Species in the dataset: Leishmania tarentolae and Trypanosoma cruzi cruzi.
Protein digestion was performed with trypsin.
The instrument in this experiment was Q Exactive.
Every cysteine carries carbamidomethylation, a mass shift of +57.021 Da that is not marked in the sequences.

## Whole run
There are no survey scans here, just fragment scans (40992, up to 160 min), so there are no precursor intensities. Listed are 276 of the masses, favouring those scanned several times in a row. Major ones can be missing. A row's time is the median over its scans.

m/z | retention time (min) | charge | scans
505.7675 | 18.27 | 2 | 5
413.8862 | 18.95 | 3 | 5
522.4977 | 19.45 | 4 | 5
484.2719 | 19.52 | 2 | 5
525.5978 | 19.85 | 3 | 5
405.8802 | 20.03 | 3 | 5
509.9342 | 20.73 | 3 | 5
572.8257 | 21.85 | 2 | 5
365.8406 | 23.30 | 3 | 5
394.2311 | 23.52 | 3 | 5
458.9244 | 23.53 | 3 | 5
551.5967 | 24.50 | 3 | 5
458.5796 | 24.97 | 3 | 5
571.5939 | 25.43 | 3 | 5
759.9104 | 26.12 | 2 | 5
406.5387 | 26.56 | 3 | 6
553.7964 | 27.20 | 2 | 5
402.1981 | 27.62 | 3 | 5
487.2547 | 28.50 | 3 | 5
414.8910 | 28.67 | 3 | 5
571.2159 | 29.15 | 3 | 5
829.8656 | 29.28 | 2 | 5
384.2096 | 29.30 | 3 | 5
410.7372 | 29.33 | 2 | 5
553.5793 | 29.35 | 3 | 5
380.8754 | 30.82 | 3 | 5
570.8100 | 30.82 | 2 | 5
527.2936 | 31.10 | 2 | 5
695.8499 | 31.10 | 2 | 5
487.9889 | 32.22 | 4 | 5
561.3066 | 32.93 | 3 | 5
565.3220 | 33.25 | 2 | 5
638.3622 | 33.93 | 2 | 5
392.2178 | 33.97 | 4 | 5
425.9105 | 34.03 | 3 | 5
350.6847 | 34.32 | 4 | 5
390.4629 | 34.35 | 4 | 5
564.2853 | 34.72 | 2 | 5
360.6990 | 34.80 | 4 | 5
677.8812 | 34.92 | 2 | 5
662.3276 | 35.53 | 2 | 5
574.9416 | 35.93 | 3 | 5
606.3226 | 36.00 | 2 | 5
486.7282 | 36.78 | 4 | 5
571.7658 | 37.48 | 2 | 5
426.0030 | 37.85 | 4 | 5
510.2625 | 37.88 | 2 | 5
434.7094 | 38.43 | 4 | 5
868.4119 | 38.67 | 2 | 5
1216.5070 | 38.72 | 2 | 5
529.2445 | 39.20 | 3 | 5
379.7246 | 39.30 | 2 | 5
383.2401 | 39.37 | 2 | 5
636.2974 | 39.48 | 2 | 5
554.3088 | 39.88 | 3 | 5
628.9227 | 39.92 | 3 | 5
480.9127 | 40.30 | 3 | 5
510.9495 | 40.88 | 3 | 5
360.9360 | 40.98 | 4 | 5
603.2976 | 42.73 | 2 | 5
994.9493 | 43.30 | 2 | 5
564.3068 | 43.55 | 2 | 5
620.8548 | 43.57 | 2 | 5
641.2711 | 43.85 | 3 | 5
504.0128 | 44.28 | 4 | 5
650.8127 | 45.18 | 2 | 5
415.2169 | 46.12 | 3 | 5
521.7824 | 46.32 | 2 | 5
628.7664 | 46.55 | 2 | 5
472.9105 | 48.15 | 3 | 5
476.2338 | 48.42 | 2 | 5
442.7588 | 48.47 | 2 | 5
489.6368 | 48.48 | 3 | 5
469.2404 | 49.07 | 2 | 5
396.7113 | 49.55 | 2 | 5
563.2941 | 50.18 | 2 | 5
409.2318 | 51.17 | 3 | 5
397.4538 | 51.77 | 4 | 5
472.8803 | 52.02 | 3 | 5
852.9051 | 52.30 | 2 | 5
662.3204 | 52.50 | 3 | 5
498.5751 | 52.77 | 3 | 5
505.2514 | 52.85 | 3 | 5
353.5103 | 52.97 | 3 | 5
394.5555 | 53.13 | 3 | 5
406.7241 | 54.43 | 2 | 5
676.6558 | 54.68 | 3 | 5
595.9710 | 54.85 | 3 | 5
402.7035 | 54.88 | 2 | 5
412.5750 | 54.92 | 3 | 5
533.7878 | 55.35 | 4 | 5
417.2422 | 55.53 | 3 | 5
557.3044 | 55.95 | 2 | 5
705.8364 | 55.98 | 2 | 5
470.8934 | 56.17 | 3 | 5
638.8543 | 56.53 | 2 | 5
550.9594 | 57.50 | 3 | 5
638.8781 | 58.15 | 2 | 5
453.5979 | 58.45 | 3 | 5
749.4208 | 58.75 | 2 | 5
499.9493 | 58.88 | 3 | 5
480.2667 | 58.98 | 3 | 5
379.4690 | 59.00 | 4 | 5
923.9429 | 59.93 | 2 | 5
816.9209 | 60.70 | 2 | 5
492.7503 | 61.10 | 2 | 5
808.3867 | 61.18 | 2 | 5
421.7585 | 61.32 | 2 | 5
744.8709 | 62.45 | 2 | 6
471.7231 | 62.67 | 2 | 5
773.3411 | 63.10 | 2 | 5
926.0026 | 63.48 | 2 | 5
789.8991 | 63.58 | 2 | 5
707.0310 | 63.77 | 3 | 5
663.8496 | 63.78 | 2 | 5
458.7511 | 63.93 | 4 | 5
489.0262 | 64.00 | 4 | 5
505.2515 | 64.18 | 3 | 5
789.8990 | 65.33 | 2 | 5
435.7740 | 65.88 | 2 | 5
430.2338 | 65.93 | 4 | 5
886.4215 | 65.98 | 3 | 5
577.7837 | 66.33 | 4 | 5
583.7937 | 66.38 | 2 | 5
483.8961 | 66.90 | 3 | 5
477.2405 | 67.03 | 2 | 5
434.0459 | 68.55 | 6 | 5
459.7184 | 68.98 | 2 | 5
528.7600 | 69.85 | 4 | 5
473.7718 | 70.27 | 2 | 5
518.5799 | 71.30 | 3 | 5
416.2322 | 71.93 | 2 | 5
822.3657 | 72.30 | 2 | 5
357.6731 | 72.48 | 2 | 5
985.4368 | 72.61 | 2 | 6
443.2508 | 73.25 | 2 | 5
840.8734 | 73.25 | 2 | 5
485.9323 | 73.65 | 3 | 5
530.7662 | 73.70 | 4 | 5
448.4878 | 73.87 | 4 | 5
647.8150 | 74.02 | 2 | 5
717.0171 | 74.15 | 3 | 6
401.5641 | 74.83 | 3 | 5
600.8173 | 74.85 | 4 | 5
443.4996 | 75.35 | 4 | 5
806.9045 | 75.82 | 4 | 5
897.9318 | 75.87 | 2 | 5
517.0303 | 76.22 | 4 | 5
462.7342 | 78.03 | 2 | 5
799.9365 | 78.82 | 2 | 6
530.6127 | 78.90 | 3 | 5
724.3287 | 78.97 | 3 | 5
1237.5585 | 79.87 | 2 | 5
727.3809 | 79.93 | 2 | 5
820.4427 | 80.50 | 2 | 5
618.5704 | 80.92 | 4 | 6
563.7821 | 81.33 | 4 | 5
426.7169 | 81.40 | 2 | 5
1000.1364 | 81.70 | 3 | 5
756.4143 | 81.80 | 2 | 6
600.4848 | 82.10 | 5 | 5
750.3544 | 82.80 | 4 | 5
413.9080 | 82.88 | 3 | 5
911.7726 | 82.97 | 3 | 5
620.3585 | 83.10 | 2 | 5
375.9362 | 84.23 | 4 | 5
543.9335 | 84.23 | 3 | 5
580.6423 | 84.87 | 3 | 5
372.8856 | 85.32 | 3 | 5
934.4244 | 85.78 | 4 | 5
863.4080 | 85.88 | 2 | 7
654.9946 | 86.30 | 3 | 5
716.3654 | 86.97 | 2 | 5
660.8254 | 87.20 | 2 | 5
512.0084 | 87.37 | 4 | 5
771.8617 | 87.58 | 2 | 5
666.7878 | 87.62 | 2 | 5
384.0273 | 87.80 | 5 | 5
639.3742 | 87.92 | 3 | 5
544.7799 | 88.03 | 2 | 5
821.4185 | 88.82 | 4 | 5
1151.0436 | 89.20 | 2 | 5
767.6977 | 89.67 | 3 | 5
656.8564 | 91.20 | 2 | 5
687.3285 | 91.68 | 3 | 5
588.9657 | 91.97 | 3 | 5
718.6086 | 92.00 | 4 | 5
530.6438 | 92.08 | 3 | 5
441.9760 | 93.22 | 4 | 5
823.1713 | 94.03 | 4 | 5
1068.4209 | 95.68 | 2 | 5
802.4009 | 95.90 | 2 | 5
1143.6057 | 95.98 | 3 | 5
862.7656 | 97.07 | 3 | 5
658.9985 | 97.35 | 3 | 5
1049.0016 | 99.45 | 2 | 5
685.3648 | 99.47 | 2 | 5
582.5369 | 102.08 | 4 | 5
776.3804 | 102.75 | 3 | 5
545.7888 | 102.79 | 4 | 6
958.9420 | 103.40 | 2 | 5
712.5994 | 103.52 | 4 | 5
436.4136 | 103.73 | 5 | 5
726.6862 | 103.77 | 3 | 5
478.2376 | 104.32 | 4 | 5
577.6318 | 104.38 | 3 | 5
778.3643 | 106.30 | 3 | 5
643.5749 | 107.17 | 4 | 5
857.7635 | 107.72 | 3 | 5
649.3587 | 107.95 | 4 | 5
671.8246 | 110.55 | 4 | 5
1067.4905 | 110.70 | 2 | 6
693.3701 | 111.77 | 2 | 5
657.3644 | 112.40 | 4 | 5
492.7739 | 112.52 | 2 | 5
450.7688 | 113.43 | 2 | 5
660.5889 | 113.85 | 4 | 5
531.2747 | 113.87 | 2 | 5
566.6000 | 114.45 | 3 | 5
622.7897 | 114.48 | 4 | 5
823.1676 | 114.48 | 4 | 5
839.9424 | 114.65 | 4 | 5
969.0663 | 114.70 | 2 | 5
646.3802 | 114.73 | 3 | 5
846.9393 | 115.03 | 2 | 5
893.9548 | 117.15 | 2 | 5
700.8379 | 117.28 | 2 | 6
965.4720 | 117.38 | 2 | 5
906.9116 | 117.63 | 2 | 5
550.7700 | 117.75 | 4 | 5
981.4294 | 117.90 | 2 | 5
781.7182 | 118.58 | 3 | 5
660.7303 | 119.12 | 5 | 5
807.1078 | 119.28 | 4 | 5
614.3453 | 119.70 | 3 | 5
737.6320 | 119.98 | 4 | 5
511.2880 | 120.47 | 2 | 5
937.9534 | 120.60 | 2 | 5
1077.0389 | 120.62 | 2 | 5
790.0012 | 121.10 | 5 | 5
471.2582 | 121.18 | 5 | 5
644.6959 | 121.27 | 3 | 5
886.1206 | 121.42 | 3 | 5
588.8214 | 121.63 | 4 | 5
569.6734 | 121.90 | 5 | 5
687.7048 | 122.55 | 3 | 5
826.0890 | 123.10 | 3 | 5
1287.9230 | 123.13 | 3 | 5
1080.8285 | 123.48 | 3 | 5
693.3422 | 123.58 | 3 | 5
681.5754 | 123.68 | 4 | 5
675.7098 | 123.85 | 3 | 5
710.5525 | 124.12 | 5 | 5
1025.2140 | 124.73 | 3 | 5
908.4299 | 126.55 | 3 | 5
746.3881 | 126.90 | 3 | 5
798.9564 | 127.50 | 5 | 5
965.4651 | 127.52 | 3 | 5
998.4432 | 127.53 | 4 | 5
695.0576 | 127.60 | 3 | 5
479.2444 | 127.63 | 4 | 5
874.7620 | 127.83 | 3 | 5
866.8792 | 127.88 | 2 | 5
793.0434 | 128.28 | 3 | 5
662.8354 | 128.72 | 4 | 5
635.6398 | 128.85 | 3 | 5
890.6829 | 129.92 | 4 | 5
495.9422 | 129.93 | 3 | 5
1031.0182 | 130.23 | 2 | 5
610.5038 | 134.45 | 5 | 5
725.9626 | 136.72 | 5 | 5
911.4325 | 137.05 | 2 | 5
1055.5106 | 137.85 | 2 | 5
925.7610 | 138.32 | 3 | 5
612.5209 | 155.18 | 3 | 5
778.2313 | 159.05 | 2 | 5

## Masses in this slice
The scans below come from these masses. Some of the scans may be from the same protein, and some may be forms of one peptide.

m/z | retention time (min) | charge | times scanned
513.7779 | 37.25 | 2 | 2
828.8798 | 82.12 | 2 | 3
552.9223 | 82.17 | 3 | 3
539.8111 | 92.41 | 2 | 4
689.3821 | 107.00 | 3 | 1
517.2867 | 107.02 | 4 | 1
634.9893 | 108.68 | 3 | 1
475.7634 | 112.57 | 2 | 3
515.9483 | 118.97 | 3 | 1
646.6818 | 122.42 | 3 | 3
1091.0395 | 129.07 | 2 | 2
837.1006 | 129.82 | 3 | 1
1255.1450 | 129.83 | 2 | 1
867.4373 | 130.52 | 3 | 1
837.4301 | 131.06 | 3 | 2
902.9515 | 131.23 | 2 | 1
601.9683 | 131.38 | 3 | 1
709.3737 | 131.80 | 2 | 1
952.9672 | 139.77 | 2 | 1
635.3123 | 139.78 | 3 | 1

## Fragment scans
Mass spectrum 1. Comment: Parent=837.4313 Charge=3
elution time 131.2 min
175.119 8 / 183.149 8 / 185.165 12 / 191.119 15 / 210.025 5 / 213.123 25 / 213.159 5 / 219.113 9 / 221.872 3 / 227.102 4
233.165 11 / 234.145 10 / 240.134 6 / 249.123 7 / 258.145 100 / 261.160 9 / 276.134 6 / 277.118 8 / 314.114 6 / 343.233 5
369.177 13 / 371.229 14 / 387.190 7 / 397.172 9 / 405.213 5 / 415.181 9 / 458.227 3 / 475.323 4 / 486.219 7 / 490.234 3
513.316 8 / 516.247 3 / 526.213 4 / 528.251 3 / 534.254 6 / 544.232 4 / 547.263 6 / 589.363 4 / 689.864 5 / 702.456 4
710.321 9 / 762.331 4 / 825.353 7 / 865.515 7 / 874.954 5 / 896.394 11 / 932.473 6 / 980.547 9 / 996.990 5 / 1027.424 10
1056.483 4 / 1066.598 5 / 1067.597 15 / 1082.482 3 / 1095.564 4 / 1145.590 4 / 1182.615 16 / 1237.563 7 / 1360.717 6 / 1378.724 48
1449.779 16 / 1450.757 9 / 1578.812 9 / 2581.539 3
Fragment matches: y2 +SK at 234.145, y4 +KL at 475.323, y5 +N at 589.363, y6 +L at 702.456, y7 +Y at 865.515, y8 +D at 980.547, y9 +D at 1095.564, y10 +S at 1182.615, y12 +PV at 1378.724, y12(2+) at 689.864, y13 +A at 1449.779, y14 +E at 1578.812, y16(2+) +GI at 874.954, y18(2+) +EN[Deamidated] at 996.990, b3 +SAV at 258.145, b4 +I at 371.229, b9 at 932.473, y12-H2O at 1360.717, b3-H2O at 240.134, a4 at 343.233, int(VI-CO) at 185.165, int(VI) at 213.159, int(IF-CO) at 233.165, int(FE-CO) at 249.123, int(IF) at 261.160, int(FE) at 277.118, int(EN[Deamidated]GI) at 415.181
Call: SAVIFEN[Deamidated]GIEAPVSDDYLNKLSK - 90%
Protein: AMP-dependent synthetase/ligase domain-containing protein (LtaPh_3006500, A0A640KM09)

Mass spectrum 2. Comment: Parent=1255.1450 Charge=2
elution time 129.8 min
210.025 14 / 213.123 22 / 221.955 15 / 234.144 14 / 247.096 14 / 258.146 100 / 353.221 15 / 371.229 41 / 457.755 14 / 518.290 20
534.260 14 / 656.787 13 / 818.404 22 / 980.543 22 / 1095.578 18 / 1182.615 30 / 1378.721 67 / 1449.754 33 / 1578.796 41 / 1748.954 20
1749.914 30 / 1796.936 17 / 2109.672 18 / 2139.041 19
Compared with scan 1, the neutral mass is about 1.00 Da lighter. Recurring here: scan 1's b4, y2, y8, y9, y10, y12, y13 and y14.
Fragment matches: y2 +SK at 234.144, y8 at 980.543, y9 +D at 1095.578, y10 +S at 1182.615, y12 +PV at 1378.721, y13 +A at 1449.754, y14 +E at 1578.796, y19 at 2139.041, b3 +SAV at 258.146, b4 +I at 371.229, b5 +F at 518.290, b8 +ENG at 818.404, b4-H2O at 353.221
Call: SAVIFENGIEAPVSDDYLNKLSK - 99%
Protein: AMP-dependent synthetase/ligase domain-containing protein (LtaPh_3006500, A0A640KM09)

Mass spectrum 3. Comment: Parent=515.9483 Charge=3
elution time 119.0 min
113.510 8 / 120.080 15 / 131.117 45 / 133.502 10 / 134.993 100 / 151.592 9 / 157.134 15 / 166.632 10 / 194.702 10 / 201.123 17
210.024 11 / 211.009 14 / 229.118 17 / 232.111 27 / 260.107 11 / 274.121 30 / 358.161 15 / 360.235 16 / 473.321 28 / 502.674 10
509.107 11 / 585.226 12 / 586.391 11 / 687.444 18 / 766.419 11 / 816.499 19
Fragment matches: y3 +GRK at 360.235, y4 +L at 473.321, y6 +TI at 687.444, y7 +E at 816.499, b2 +LC at 274.121, int(VEE) at 358.161
Call: LCVEEVETILGRK - 90%
Protein: AMP-dependent synthetase/ligase domain-containing protein (LtaPh_3006500, A0A640KM09)

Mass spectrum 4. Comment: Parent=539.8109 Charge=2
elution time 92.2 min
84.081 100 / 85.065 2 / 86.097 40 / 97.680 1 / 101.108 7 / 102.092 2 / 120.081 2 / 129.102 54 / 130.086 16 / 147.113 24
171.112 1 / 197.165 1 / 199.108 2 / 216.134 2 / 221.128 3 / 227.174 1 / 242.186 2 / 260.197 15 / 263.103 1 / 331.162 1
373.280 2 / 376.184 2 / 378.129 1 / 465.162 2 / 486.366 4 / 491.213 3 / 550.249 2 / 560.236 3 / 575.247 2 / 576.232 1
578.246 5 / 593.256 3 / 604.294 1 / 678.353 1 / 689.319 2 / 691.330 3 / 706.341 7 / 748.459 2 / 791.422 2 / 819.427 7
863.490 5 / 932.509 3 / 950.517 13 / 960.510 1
Fragment matches: y1 +K at 147.113, y2 +L at 260.197, y3 +I at 373.280, y4 +L at 486.366, y6 +FD at 748.459, y7 +D at 863.490, y8 +S at 950.517, b2 +KS at 216.134, b3 +D at 331.162, b5 +FD at 593.256, b6 +L at 706.341, b7 +I at 819.427, b8 +L at 932.509, y1-H2O at 129.102, y1-NH3 at 130.086, y2-H2O at 242.186, b2-NH3 at 199.108, b5-H2O at 575.247, b5-NH3 at 576.232, b6-NH3 at 689.319, a1 at 101.108, int(LI) at 227.174, int(DF) at 263.103, int(FDL) at 376.184, int(DFD) at 378.129, int(SDFD) at 465.162, int(DFDL) at 491.213, immonium K-NH3 at 84.081, immonium L/I at 86.097, immonium F at 120.081
Call: KSDFDLILK - 99%
Protein: AMP-dependent synthetase/ligase domain-containing protein (LtaPh_3006500, A0A640KM09)

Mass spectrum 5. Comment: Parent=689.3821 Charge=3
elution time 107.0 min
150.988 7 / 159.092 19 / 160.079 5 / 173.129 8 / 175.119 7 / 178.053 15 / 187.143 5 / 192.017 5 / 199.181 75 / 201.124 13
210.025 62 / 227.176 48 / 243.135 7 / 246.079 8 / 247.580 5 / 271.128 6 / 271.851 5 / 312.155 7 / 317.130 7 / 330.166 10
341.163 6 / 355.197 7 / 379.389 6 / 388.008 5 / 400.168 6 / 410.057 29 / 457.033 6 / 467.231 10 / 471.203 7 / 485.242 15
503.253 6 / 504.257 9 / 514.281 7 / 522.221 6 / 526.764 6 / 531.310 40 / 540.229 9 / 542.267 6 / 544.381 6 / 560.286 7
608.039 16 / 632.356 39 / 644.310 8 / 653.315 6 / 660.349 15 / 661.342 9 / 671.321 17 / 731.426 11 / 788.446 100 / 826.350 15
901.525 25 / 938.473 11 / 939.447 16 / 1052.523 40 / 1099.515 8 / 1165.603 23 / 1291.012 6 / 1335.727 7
Fragment matches: y4 at 531.310, y5 +T at 632.356, y6 +V at 731.426, y7 +G at 788.446, y8 +L at 901.525, b2 +II at 227.176, b8 at 938.473, b9 +N at 1052.523, b9(2+) at 526.764, b10 +L at 1165.603, b12 +LG at 1335.727, y4-NH3 at 514.281, a2 at 199.181, int(VT-CO) at 173.129, int(VT) at 201.124, int(ITD-H2O) at 312.155, int(ITD) at 330.166, int(GVTP) at 355.197
Call: IIITDHNMNLLGVTPMRK - 90%
Protein: AMP-dependent synthetase/ligase domain-containing protein (LtaPh_3006500, A0A640KM09)

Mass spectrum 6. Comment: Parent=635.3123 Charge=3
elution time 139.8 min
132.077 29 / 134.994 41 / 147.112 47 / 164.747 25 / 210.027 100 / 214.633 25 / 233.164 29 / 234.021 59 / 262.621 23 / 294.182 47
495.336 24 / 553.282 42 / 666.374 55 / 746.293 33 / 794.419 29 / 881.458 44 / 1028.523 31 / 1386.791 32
Fragment matches: y1 +K at 147.112, y2 +F at 294.182, y4 +MQ at 553.282, y5 +L at 666.374, y6 +Q at 794.419, y7 +S at 881.458, y8 +F at 1028.523, b7-NH3 at 746.293
Call: NCVNAGFLFSQLMQFK - 90%
Protein: AMP-dependent synthetase/ligase domain-containing protein (LtaPh_3006500, A0A640KM09)

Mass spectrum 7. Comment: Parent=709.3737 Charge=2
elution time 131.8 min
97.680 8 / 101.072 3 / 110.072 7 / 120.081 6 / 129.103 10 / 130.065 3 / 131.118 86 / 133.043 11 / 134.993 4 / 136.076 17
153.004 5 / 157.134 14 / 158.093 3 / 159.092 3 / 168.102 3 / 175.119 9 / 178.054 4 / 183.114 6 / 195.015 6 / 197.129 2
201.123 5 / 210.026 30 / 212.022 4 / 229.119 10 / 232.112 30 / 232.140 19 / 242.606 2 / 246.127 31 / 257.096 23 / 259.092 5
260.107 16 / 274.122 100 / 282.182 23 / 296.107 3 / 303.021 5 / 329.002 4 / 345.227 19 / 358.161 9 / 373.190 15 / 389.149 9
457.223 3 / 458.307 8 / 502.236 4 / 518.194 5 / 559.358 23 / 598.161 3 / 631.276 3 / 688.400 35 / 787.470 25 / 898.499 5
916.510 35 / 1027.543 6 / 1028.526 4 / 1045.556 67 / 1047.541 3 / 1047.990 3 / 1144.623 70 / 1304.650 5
Relative to scan 3, the neutral mass is about 128.09 Da lighter. Recurring here: that scan's b2. Moved by the same mass: that scan's y3 to 232.140 (y2 here), y4 to 345.227 (y3 here), y6 to 559.358 (y5 here), y7 to 688.400 (y6 here).
Fragment matches: y1 +R at 175.119, y2 +G at 232.140, y3 +L at 345.227, y4 +I at 458.307, y5 +T at 559.358, y6 +E at 688.400, y7 +V at 787.470, y8 +E at 916.510, y9 +E at 1045.556, y10 +V at 1144.623, y11 +C at 1304.650, b2 +LC at 274.122, b3 +V at 373.190, b4 +E at 502.236, b5 +E at 631.276, y1-NH3 at 158.093, y8-H2O at 898.499, y9-H2O at 1027.543, y9-NH3 at 1028.526, a2 at 246.127, int(VE-CO) at 201.123, int(VE) at 229.119, int(CV-CO) at 232.112, int(EE) at 259.092, int(CV) at 260.107, int(VEE) at 358.161, int(CVE) at 389.149, int(CVEE) at 518.194, immonium C(cam) at 133.043
Call: LCVEEVETILGR - 99%
Protein: AMP-dependent synthetase/ligase domain-containing protein (LtaPh_3006500, A0A640KM09)

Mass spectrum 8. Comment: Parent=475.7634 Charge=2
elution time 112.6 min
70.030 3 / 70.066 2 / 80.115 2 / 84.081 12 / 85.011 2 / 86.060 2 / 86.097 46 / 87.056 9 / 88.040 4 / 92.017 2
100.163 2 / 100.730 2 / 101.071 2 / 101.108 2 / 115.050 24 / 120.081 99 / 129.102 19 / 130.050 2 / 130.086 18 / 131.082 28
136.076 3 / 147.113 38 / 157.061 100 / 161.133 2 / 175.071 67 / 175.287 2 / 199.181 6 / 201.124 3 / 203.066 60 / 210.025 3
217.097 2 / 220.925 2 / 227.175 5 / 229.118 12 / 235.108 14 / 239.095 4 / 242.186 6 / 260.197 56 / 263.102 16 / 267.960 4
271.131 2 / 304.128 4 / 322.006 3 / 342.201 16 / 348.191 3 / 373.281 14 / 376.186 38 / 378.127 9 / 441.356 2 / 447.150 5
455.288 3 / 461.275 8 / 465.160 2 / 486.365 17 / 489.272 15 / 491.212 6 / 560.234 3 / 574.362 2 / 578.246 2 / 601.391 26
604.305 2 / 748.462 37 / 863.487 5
Relative to scan 4, the neutral mass is about 128.09 Da lighter. Recurring here: that scan's y1, y2, y3, y4, y6 and y7. Shifted by that mass: scan 4's b3 to 203.066 (b2 here), b5 to 465.160 (b4 here), b6 to 578.246 (b5 here).
Fragment matches: y1 +K at 147.113, y2 +L at 260.197, y3 +I at 373.281, y4 +L at 486.365, y5 +D at 601.391, y6 +F at 748.462, y7 +D at 863.487, b2 +SD at 203.066, b4 +FD at 465.160, b5 +L at 578.246, y1-H2O at 129.102, y1-NH3 at 130.086, y2-H2O at 242.186, b4-H2O at 447.150, b5-H2O at 560.234, a2 at 175.071, int(LI-CO) at 199.181, int(DL-CO) at 201.124, int(LI) at 227.175, int(DL) at 229.118, int(DF-CO) at 235.108, int(DF) at 263.102, int(DLI) at 342.201, int(FDL) at 376.186, int(DFD) at 378.127, int(DLIL) at 455.288, int(FDLI) at 489.272, int(DFDL) at 491.212, immonium K-NH3 at 84.081, immonium L/I at 86.097, immonium D at 88.040, immonium K at 101.108, immonium F at 120.081
Call: SDFDLILK - 99%
Protein: AMP-dependent synthetase/ligase domain-containing protein (LtaPh_3006500, A0A640KM09)

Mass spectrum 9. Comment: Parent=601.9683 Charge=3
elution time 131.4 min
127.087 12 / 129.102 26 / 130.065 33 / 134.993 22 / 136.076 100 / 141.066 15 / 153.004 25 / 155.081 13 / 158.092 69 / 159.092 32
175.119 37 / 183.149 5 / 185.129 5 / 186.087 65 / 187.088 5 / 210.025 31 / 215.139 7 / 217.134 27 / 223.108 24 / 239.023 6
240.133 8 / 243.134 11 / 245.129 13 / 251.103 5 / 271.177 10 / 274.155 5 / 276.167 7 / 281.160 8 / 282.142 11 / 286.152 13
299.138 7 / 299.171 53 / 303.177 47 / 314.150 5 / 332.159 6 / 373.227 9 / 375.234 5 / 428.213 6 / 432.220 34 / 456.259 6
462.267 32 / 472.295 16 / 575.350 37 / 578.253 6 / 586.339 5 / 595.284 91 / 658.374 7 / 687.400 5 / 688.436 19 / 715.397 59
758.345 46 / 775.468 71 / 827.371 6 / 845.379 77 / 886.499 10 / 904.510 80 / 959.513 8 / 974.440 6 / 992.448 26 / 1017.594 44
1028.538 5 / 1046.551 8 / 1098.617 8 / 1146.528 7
Fragment matches: y1 +R at 175.119, y2 +Q at 303.177, y3 +E at 432.220, y4 +Y at 595.284, y5 +Y at 758.345, y6 +S at 845.379, y7 +F at 992.448, y9 +GP at 1146.528, b3 +KML at 373.227, b4 +V at 472.295, b5 +W at 658.374, b6 +G at 715.397, b8 +PF at 959.513, b9 +S at 1046.551, y1-NH3 at 158.092, y2-NH3 at 286.152, y4-NH3 at 578.253, y6-H2O at 827.371, y7-H2O at 974.440, b9-H2O at 1028.538, a6 at 687.400, int(GP-CO) at 127.087, int(GP) at 155.081, int(SY-CO) at 223.108, int(ML) at 245.129, int(SY) at 251.103, int(PFS-H2O) at 314.150, int(PFS) at 332.159, int(LVWG) at 456.259, immonium Y at 136.076, immonium W at 159.092
Call: KMLVWGPFSYYEQR - 99%
Protein: AMP-dependent synthetase/ligase domain-containing protein (LtaPh_3006500, A0A640KM09)
Probable second peptide in the scan: NALESLLSVTR (2+, m/z 601.84): b2 at 186.087, y2 at 276.167, b3 at 299.171, y3 at 375.234, b4 at 428.213, y4 at 462.267, y5 at 575.350, y6 at 688.436, y7 at 775.468, y8 at 904.510, y9 at 1017.594

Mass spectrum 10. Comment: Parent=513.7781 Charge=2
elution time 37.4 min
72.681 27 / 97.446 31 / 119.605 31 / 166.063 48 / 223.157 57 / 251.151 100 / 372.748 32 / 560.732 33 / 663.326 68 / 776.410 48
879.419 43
Fragment matches: y5 at 663.326, y6 +I at 776.410, b2 +LH at 251.151, a2 at 223.157
Call: LHITYSHR - 90%
Protein: AMP-dependent synthetase/ligase domain-containing protein (LtaPh_3006500, A0A640KM09)

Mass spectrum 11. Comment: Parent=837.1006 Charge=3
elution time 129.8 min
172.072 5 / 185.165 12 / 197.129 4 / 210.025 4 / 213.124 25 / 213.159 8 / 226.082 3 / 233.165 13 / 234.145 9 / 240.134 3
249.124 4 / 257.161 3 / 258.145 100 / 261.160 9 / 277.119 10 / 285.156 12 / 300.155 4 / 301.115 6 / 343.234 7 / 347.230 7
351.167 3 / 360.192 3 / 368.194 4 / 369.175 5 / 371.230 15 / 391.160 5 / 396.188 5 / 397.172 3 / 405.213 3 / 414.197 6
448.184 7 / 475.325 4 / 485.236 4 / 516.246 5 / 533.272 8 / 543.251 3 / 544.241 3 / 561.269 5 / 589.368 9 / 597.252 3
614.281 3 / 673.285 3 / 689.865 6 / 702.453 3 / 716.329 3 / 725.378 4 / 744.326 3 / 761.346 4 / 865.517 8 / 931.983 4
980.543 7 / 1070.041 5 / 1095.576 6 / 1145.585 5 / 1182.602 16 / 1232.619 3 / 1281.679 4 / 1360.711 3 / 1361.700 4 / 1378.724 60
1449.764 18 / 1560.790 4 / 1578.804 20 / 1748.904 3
Same neutral mass as scan 2, at another charge and at about the same time. The peaks in common include scan 2's b4, y2, y8, y9, y10, y12, y13 and y14.
Fragment matches: y2 +SK at 234.145, y3 +L at 347.230, y4 +K at 475.325, y5 +N at 589.368, y6 +L at 702.453, y7 +Y at 865.517, y8 +D at 980.543, y9 +D at 1095.576, y10 +S at 1182.602, y11 +V at 1281.679, y12 +P at 1378.724, y12(2+) at 689.865, y13 +A at 1449.764, y13(2+) at 725.378, y14 +E at 1578.804, y16 +GI at 1748.904, y17(2+) +N at 931.983, y19(2+) +FE at 1070.041, b3 +SAV at 258.145, b4 +I at 371.230, y12-H2O at 1360.711, y12-NH3 at 1361.700, y14-H2O at 1560.790, b3-H2O at 240.134, a4 at 343.234, int(NG) at 172.072, int(VI-CO) at 185.165, int(PV) at 197.129, int(VI) at 213.159, int(IF-CO) at 233.165, int(FE-CO) at 249.124, int(IF) at 261.160, int(FE) at 277.119, int(NGI) at 285.156, int(GIE) at 300.155, int(ENG) at 301.115, int(FEN) at 391.160, int(ENGI) at 414.197, int(FENG) at 448.184
Call: SAVIFENGIEAPVSDDYLNKLSK - 99%
Protein: AMP-dependent synthetase/ligase domain-containing protein (LtaPh_3006500, A0A640KM09)

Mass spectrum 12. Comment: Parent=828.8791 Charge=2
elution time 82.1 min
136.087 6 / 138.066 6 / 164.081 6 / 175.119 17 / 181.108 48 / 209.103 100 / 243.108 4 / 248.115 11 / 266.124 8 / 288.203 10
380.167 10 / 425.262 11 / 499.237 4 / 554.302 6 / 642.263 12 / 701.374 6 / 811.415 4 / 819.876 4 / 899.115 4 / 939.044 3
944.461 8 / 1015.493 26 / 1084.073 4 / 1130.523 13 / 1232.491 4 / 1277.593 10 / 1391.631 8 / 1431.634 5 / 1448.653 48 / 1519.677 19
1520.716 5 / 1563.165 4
Fragment matches: y1 +R at 175.119, y2 +L at 288.203, y3 +H at 425.262, y4 +E at 554.302, y5 +F at 701.374, y7 +DQ at 944.461, y8 +A at 1015.493, y9 +D at 1130.523, y10 +F at 1277.593, y11 +N at 1391.631, y12 +G at 1448.653, y13 +A at 1519.677, b2 +HA at 209.103, b3 +G at 266.124, b4 +N at 380.167, b6 +FD at 642.263, b11 at 1232.491, y6-H2O at 811.415, y12-NH3 at 1431.634, b3-H2O at 248.115, a2 at 181.108, prec-H2O(2+) at 819.876, int(AGN) at 243.108
Call: HAGNFDADQFEHLR - 99%
Protein: AMP-dependent synthetase/ligase domain-containing protein (LtaPh_3006500, A0A640KM09)

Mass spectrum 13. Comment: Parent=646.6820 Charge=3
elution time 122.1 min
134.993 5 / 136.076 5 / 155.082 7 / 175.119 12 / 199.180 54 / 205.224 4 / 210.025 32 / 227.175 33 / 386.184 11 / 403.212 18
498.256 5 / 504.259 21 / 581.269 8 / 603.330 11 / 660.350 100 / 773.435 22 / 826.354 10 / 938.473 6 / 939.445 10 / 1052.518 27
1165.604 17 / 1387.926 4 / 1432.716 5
Relative to scan 5, this peptide measures about 128.10 Da lighter. Recurring here: that scan's b2, b8, b9 and b10. Moved by the same mass: scan 5's y4 to 403.212 (y3 here), y5 to 504.259 (y4 here), y6 to 603.330 (y5 here), y7 to 660.350 (y6 here), y8 to 773.435 (y7 here).
Fragment matches: y1 +R at 175.119, y3 +PM at 403.212, y4 +T at 504.259, y5 +V at 603.330, y6 +G at 660.350, y7 +L at 773.435, b2 +II at 227.175, b8 at 938.473, b9 +N at 1052.518, b10 +L at 1165.604, y3-NH3 at 386.184, a2 at 199.180
Call: IIITDHNMNLLGVTPMR - 99%
Protein: AMP-dependent synthetase/ligase domain-containing protein (LtaPh_3006500, A0A640KM09)

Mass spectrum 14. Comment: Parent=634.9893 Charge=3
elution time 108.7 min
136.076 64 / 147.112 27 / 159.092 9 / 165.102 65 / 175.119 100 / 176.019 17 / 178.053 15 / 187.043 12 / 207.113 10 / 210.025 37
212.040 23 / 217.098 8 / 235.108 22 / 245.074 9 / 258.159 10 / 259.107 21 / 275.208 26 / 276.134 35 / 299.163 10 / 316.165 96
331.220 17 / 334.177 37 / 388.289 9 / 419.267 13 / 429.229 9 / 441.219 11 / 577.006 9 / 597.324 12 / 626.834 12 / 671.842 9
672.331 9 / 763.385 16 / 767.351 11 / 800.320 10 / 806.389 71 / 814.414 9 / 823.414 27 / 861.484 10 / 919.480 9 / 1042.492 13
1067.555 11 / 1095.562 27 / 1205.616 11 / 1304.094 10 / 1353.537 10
Fragment matches: y1 +K at 147.112, y2 +K at 275.208, y3 +L at 388.289, y6 +FYY at 861.484, y9 +SQE at 1205.616, y10(2+) +H at 671.842, y12(2+) +WV at 814.414, b2 +FQ at 276.134, b2-NH3 at 259.107, immonium Y at 136.076, immonium W at 159.092
Call: FQWVHSQEFYYLKK - 99%
Protein: AMP-dependent synthetase/ligase domain-containing protein (LtaPh_3006500, A0A640KM09)

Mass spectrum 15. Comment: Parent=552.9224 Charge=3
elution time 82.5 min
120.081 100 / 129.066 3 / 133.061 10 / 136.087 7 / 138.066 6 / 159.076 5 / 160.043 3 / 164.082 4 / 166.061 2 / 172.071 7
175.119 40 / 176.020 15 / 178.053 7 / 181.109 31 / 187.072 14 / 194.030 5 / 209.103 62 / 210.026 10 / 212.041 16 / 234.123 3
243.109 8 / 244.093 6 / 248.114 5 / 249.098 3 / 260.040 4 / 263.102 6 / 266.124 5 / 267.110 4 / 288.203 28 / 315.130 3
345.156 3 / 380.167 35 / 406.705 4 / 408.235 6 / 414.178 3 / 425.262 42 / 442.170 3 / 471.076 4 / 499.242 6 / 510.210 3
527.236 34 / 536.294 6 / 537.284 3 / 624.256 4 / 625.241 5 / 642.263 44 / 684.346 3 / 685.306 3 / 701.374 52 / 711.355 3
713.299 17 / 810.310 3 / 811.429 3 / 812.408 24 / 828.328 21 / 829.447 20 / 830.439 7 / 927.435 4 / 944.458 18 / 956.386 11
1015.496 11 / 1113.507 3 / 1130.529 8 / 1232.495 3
Same neutral mass as scan 12, at another charge and at about the same time. Recurring here: that scan's b11, y1, y2, y3, y5, y7, y8 and y9.
Fragment matches: y1 +R at 175.119, y2 +L at 288.203, y3 +H at 425.262, y5 +FE at 701.374, y7 +DQ at 944.458, y8 +A at 1015.496, y9 +D at 1130.529, b2 +HA at 209.103, b3 +G at 266.124, b4 +N at 380.167, b5 +F at 527.236, b6 +D at 642.263, b7 +A at 713.299, b8 +D at 828.328, b9 +Q at 956.386, b11 +FE at 1232.495, y3-NH3 at 408.235, y4-H2O at 536.294, y5-NH3 at 684.346, y6-H2O at 811.429, y6-NH3 at 812.408, y6-NH3(2+) at 406.705, y7-NH3 at 927.435, y8-H2O(2+) at 499.242, b3-H2O at 248.114, b5-NH3 at 510.210, b6-H2O at 624.256, b6-NH3 at 625.241, b8-H2O at 810.310, a2 at 181.109, a7 at 685.306, int(AG) at 129.066, int(DA-CO) at 159.076, int(GN) at 172.071, int(DA) at 187.072, int(AGN) at 243.109, int(DQ) at 244.093, int(EH-H2O) at 249.098, int(FD) at 263.102, int(EH) at 267.110, int(ADQ) at 315.130, int(FEH) at 414.178, immonium F at 120.081
Call: HAGNFDADQFEHLR - 99%
Protein: AMP-dependent synthetase/ligase domain-containing protein (LtaPh_3006500, A0A640KM09)

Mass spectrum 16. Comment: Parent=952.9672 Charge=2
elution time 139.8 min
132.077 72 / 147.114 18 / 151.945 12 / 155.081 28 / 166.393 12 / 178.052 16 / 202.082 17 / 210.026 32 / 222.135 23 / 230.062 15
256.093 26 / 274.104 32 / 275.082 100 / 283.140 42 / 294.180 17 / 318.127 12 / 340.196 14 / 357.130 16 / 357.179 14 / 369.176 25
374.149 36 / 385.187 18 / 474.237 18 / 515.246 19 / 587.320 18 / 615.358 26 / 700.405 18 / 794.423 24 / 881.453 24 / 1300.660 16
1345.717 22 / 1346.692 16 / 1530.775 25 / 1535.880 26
Fragment matches: y1 +K at 147.114, y2 +F at 294.180, y6 at 794.423, y7 +S at 881.453, y11 at 1345.717, y13 +NA at 1530.775, b2 +NC at 275.082, b3 +V at 374.149
Call: NCVNAGFLFSQLMQFK isolated at M+1 - 90%
Protein: AMP-dependent synthetase/ligase domain-containing protein (LtaPh_3006500, A0A640KM09)

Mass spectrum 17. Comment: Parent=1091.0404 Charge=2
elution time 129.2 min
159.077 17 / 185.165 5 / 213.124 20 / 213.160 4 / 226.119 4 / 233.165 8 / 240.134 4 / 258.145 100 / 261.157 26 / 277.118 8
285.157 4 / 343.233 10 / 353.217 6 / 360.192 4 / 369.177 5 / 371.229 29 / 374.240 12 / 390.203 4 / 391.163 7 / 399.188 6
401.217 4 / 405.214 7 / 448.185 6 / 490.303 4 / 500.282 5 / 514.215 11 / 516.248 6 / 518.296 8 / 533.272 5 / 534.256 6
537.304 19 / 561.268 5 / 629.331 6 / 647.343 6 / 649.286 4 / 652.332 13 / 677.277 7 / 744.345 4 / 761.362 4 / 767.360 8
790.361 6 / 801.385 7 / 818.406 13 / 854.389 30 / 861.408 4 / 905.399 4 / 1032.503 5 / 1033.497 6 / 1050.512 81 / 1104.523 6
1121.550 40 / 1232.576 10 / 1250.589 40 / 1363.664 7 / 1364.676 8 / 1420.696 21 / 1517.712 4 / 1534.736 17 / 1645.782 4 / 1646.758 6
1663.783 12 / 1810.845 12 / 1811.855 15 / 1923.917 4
Relative to scan 2, this peptide measures about 328.21 Da lighter. Recurring here: that scan's b3, b4, b5 and b8. Shifted by that mass: scan 2's y8 to 652.332 (y5 here), y9 to 767.360 (y6 here), y10 to 854.389 (y7 here), y12 to 1050.512 (y9 here), y13 to 1121.550 (y10 here).
Fragment matches: y2 +NK at 261.157, y3 +L at 374.240, y4 +Y at 537.304, y5 +D at 652.332, y6 +D at 767.360, y7 +S at 854.389, y9 +PV at 1050.512, y10 +A at 1121.550, y11 +E at 1250.589, y12 +I at 1363.664, y13 +G at 1420.696, y14 +N at 1534.736, y15 +E at 1663.783, y16 +F at 1810.845, b2 +SA at 159.077, b3 +V at 258.145, b4 +I at 371.229, b5 +F at 518.296, b6 +E at 647.343, b8 +NG at 818.406, y9-H2O at 1032.503, y10-NH3 at 1104.523, y11-H2O at 1232.576, y14-NH3 at 1517.712, y15-H2O at 1645.782, y15-NH3 at 1646.758, b3-H2O at 240.134, b4-H2O at 353.217, b5-H2O at 500.282, b6-H2O at 629.331, b8-NH3 at 801.385, a4 at 343.233, a5 at 490.303, int(VI-CO) at 185.165, int(VI) at 213.160, int(FE) at 277.118, int(NGI) at 285.157, int(IFE) at 390.203, int(FEN) at 391.163, int(PVSD) at 399.188, int(FENG) at 448.185, int(PVSDD) at 514.215, int(PVSDDY) at 677.277, y9-H2O+i at 1033.497, y12+i at 1364.676, y16+i at 1811.855
Call: SAVIFENGIEAPVSDDYLNK - 99%
Protein: AMP-dependent synthetase/ligase domain-containing protein (LtaPh_3006500, A0A640KM09)

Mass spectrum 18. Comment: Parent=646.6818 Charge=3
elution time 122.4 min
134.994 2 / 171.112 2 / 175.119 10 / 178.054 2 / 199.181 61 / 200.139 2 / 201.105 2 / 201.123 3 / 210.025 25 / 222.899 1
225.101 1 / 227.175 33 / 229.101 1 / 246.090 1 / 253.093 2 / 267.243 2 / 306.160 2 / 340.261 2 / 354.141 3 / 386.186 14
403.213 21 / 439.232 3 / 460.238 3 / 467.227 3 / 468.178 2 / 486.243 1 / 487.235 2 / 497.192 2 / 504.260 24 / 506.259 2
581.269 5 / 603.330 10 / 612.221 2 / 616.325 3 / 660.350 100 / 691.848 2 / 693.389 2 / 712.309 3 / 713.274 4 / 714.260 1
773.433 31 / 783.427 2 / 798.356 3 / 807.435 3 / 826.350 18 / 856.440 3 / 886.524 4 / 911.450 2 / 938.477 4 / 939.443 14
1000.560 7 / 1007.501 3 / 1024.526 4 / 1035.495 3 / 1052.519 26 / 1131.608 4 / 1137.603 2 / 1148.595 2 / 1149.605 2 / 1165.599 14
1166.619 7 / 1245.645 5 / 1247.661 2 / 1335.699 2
Same precursor as scan 13 and at about the same time. The peaks in common include that scan's b9, b10, y1, y3, y4, y5, y6 and y7.
Fragment matches: y1 +R at 175.119, y2 +M at 306.160, y3 +P at 403.213, y4 +T at 504.260, y5 +V at 603.330, y6 +G at 660.350, y7 +L at 773.433, y8 +L at 886.524, y9 +N at 1000.560, y10 +M at 1131.608, y11 +N at 1245.645, y15(2+) at 856.440, b2 +II at 227.175, b3 +I at 340.261, b6 +TDH at 693.389, b7 +N at 807.435, b8 +M at 938.477, b9 +N at 1052.519, b10 +L at 1165.599, b12 +LG at 1335.699, y3-NH3 at 386.186, y4-NH3 at 487.235, b9-NH3 at 1035.495, a2 at 199.181, a9 at 1024.526, a10 at 1137.603, int(LG) at 171.112, int(PM-CO) at 201.105, int(VT) at 201.123, int(DH-CO) at 225.101, int(PM) at 229.101, int(NM) at 246.090, int(DH) at 253.093, int(TDH) at 354.141, int(ITDH) at 467.227, int(HNMN) at 497.192
Call: IIITDHNMNLLGVTPMR - 99%
Protein: AMP-dependent synthetase/ligase domain-containing protein (LtaPh_3006500, A0A640KM09)

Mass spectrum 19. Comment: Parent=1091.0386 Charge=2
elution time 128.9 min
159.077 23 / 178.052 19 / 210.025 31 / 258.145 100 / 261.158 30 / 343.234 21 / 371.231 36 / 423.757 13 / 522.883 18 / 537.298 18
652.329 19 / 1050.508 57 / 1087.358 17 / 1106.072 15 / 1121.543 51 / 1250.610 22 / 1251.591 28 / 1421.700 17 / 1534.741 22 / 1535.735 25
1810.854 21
Same precursor as scan 17 and at about the same time. Recurring here: that scan's y2, y4, y5, y9, y10, y11, y14 and y16.
Fragment matches: y2 +NK at 261.158, y4 +YL at 537.298, y5 +D at 652.329, y9 at 1050.508, y10 +A at 1121.543, y11 +E at 1250.610, y14 +NGI at 1534.741, y16 +FE at 1810.854, b2 +SA at 159.077, b3 +V at 258.145, b4 +I at 371.231, a4 at 343.234, y14+i at 1535.735
Call: SAVIFENGIEAPVSDDYLNK - 99%
Protein: AMP-dependent synthetase/ligase domain-containing protein (LtaPh_3006500, A0A640KM09)

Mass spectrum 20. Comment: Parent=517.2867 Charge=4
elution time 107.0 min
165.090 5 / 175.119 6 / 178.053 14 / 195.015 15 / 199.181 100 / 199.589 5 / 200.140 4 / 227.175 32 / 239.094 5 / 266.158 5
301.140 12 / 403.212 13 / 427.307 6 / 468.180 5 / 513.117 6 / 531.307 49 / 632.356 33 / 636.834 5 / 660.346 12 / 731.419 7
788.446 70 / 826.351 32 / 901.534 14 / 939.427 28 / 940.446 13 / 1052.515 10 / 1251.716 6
The same neutral mass as scan 5, in a different charge state and at about the same time. The peaks in common include scan 5's b2, b9, y4, y5, y6, y7 and y8.
Fragment matches: y4 at 531.307, y4(2+) at 266.158, y5 +T at 632.356, y6 +V at 731.419, y7 +G at 788.446, y8 +L at 901.534, b2 +II at 227.175, b9 at 1052.515, a2 at 199.181
Call: IIITDHNMNLLGVTPMRK - 90%
Protein: AMP-dependent synthetase/ligase domain-containing protein (LtaPh_3006500, A0A640KM09)

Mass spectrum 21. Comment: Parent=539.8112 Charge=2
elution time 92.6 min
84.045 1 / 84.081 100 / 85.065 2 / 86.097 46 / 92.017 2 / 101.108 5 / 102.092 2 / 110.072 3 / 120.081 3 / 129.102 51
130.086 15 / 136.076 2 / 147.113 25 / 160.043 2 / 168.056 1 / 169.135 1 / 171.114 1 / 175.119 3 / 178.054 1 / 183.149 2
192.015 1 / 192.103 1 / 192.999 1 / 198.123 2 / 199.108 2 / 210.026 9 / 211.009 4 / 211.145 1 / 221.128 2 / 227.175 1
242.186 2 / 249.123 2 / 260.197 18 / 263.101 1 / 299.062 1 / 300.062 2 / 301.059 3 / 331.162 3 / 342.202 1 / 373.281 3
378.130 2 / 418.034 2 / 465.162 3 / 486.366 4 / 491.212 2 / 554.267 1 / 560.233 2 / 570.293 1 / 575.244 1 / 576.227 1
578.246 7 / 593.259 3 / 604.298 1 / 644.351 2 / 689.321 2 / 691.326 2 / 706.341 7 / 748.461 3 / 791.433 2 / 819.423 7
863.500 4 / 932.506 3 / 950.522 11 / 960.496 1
The same precursor as scan 4 and at about the same time. The peaks in common include that scan's b7, b8, y1, y2, y3, y4, y6 and y8.
Fragment matches: y1 +K at 147.113, y2 +L at 260.197, y3 +I at 373.281, y4 +L at 486.366, y6 +FD at 748.461, y8 +SD at 950.522, b3 +KSD at 331.162, b5 +FD at 593.259, b6 +L at 706.341, b7 +I at 819.423, b8 +L at 932.506, y1-H2O at 129.102, y1-NH3 at 130.086, y2-H2O at 242.186, b2-H2O at 198.123, b2-NH3 at 199.108, b5-H2O at 575.244, b5-NH3 at 576.227, b6-NH3 at 689.321, a1 at 101.108, a7 at 791.433, int(LI) at 227.175, int(DF) at 263.101, int(DLI) at 342.202, int(DFD) at 378.130, int(SDFD) at 465.162, int(DFDL) at 491.212, immonium K-NH3 at 84.081, immonium L/I at 86.097, immonium F at 120.081
Call: KSDFDLILK - 99%
Protein: AMP-dependent synthetase/ligase domain-containing protein (LtaPh_3006500, A0A640KM09)

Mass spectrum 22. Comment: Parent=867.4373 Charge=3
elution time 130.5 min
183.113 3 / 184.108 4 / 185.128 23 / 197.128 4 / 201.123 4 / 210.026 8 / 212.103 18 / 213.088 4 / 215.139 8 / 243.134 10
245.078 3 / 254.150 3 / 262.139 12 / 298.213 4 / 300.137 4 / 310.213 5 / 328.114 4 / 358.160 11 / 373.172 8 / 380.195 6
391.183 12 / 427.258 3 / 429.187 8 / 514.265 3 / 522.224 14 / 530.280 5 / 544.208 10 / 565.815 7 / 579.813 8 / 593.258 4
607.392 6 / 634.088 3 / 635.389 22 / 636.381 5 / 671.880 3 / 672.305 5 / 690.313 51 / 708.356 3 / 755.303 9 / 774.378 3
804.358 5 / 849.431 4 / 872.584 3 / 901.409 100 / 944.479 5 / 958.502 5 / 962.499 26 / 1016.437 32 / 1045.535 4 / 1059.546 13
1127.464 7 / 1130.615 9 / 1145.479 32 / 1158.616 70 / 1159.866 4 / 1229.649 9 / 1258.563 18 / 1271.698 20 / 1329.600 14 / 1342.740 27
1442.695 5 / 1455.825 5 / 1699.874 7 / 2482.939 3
Fragment matches: y2 +DK at 262.139, y3 +E at 391.183, y4 +M at 522.224, y5 +A at 593.258, y6 +P at 690.313, y7 +N at 804.358, y8 +P at 901.409, y9 +D at 1016.437, y10 +E at 1145.479, y11 +L at 1258.563, y12 +A at 1329.600, y13 +L at 1442.695, b2 +LS at 201.123, b6 at 635.389, b9 +PDD at 962.499, b10 +P at 1059.546, b10(2+) at 530.280, b11 +V at 1158.616, b11(2+) at 579.813, b12 +L at 1271.698, b13 +A at 1342.740, b13(2+) at 671.880, b14 +L at 1455.825, b16 +ED at 1699.874, y3-H2O at 373.172, y6-H2O at 672.305, y10-H2O at 1127.464, b2-H2O at 183.113, b3-H2O at 254.150, b9-H2O at 944.479, a6 at 607.392, a11 at 1130.615, int(PN-CO) at 184.108, int(AL) at 185.128, int(PV) at 197.128, int(PN) at 212.103, int(PD) at 213.088, int(LE-CO) at 215.139, int(LE) at 243.134, int(ED) at 245.078, int(ALL) at 298.213, int(PAM) at 300.137, int(PVL) at 310.213, int(PDD) at 328.114, int(LED) at 358.160, int(PNPA) at 380.195, int(LALE) at 427.258, int(PAMED) at 544.208
Call: LSALLHPDDPVLALEDPNPAMEDK - 99%
Protein: AMP-dependent synthetase/ligase domain-containing protein (LtaPh_3006500, A0A640KM09)

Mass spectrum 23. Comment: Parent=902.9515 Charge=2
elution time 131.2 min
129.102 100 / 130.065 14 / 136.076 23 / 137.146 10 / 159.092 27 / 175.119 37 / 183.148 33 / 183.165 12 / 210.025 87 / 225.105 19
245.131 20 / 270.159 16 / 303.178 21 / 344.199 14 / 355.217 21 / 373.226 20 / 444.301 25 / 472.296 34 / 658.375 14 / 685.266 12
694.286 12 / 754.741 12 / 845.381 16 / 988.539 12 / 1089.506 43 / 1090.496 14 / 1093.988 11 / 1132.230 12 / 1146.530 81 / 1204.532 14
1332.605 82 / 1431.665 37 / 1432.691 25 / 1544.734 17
Fragment matches: y1 +R at 175.119, y2 +Q at 303.178, y6 at 845.381, y8 +PF at 1089.506, y9 +G at 1146.530, y10 +W at 1332.605, y11 +V at 1431.665, y12 +L at 1544.734, b3 +KML at 373.226, b4 +V at 472.296, b5 +W at 658.375, b3-H2O at 355.217, a4 at 444.301, int(ML) at 245.131, int(MLV) at 344.199, immonium Y at 136.076, immonium W at 159.092
Call: KMLVWGPFSYYEQR isolated at M+1 - 99%
Protein: AMP-dependent synthetase/ligase domain-containing protein (LtaPh_3006500, A0A640KM09)

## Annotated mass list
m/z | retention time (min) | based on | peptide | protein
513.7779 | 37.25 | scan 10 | LHITYSHR | AMP-dependent synthetase/ligase domain-containing protein (A0A640KM09)
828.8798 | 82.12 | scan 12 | HAGNFDADQFEHLR | AMP-dependent synthetase/ligase domain-containing protein (A0A640KM09)
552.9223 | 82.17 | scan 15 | HAGNFDADQFEHLR | AMP-dependent synthetase/ligase domain-containing protein (A0A640KM09)
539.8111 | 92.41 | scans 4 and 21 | KSDFDLILK | AMP-dependent synthetase/ligase domain-containing protein (A0A640KM09)
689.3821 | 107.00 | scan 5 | IIITDHNMNLLGVTPMRK | AMP-dependent synthetase/ligase domain-containing protein (A0A640KM09)
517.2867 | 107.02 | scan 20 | IIITDHNMNLLGVTPMRK | AMP-dependent synthetase/ligase domain-containing protein (A0A640KM09)
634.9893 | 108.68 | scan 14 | FQWVHSQEFYYLKK | AMP-dependent synthetase/ligase domain-containing protein (A0A640KM09)
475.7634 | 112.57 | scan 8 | SDFDLILK | AMP-dependent synthetase/ligase domain-containing protein (A0A640KM09)
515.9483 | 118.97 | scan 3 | LCVEEVETILGRK | AMP-dependent synthetase/ligase domain-containing protein (A0A640KM09)
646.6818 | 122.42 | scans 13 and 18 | IIITDHNMNLLGVTPMR | AMP-dependent synthetase/ligase domain-containing protein (A0A640KM09)
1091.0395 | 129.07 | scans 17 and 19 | SAVIFENGIEAPVSDDYLNK | AMP-dependent synthetase/ligase domain-containing protein (A0A640KM09)
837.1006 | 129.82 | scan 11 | SAVIFENGIEAPVSDDYLNKLSK | AMP-dependent synthetase/ligase domain-containing protein (A0A640KM09)
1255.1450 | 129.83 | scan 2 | SAVIFENGIEAPVSDDYLNKLSK | AMP-dependent synthetase/ligase domain-containing protein (A0A640KM09)
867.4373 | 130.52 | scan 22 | LSALLHPDDPVLALEDPNPAMEDK | AMP-dependent synthetase/ligase domain-containing protein (A0A640KM09)
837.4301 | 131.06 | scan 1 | SAVIFEN[Deamidated]GIEAPVSDDYLNKLSK | AMP-dependent synthetase/ligase domain-containing protein (A0A640KM09)
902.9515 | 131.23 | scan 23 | KMLVWGPFSYYEQR isolated at M+1 | AMP-dependent synthetase/ligase domain-containing protein (A0A640KM09)
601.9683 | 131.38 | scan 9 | KMLVWGPFSYYEQR | AMP-dependent synthetase/ligase domain-containing protein (A0A640KM09)
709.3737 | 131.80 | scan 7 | LCVEEVETILGR | AMP-dependent synthetase/ligase domain-containing protein (A0A640KM09)
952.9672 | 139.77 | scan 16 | NCVNAGFLFSQLMQFK isolated at M+1 | AMP-dependent synthetase/ligase domain-containing protein (A0A640KM09)
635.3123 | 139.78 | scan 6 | NCVNAGFLFSQLMQFK | AMP-dependent synthetase/ligase domain-containing protein (A0A640KM09)

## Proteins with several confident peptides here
- Scans 1, 2, 3, 4, 5, 6, 7, 8, 9, 10, 11, 12, 13, 14, 15, 16, 17, 18, 19, 20, 21, 22 and 23: 14 peptides of AMP-dependent synthetase/ligase domain-containing protein (LtaPh_3006500, A0A640KM09). These scans cover residues 212-256, 260-307 and 359-416 of its 526 residues.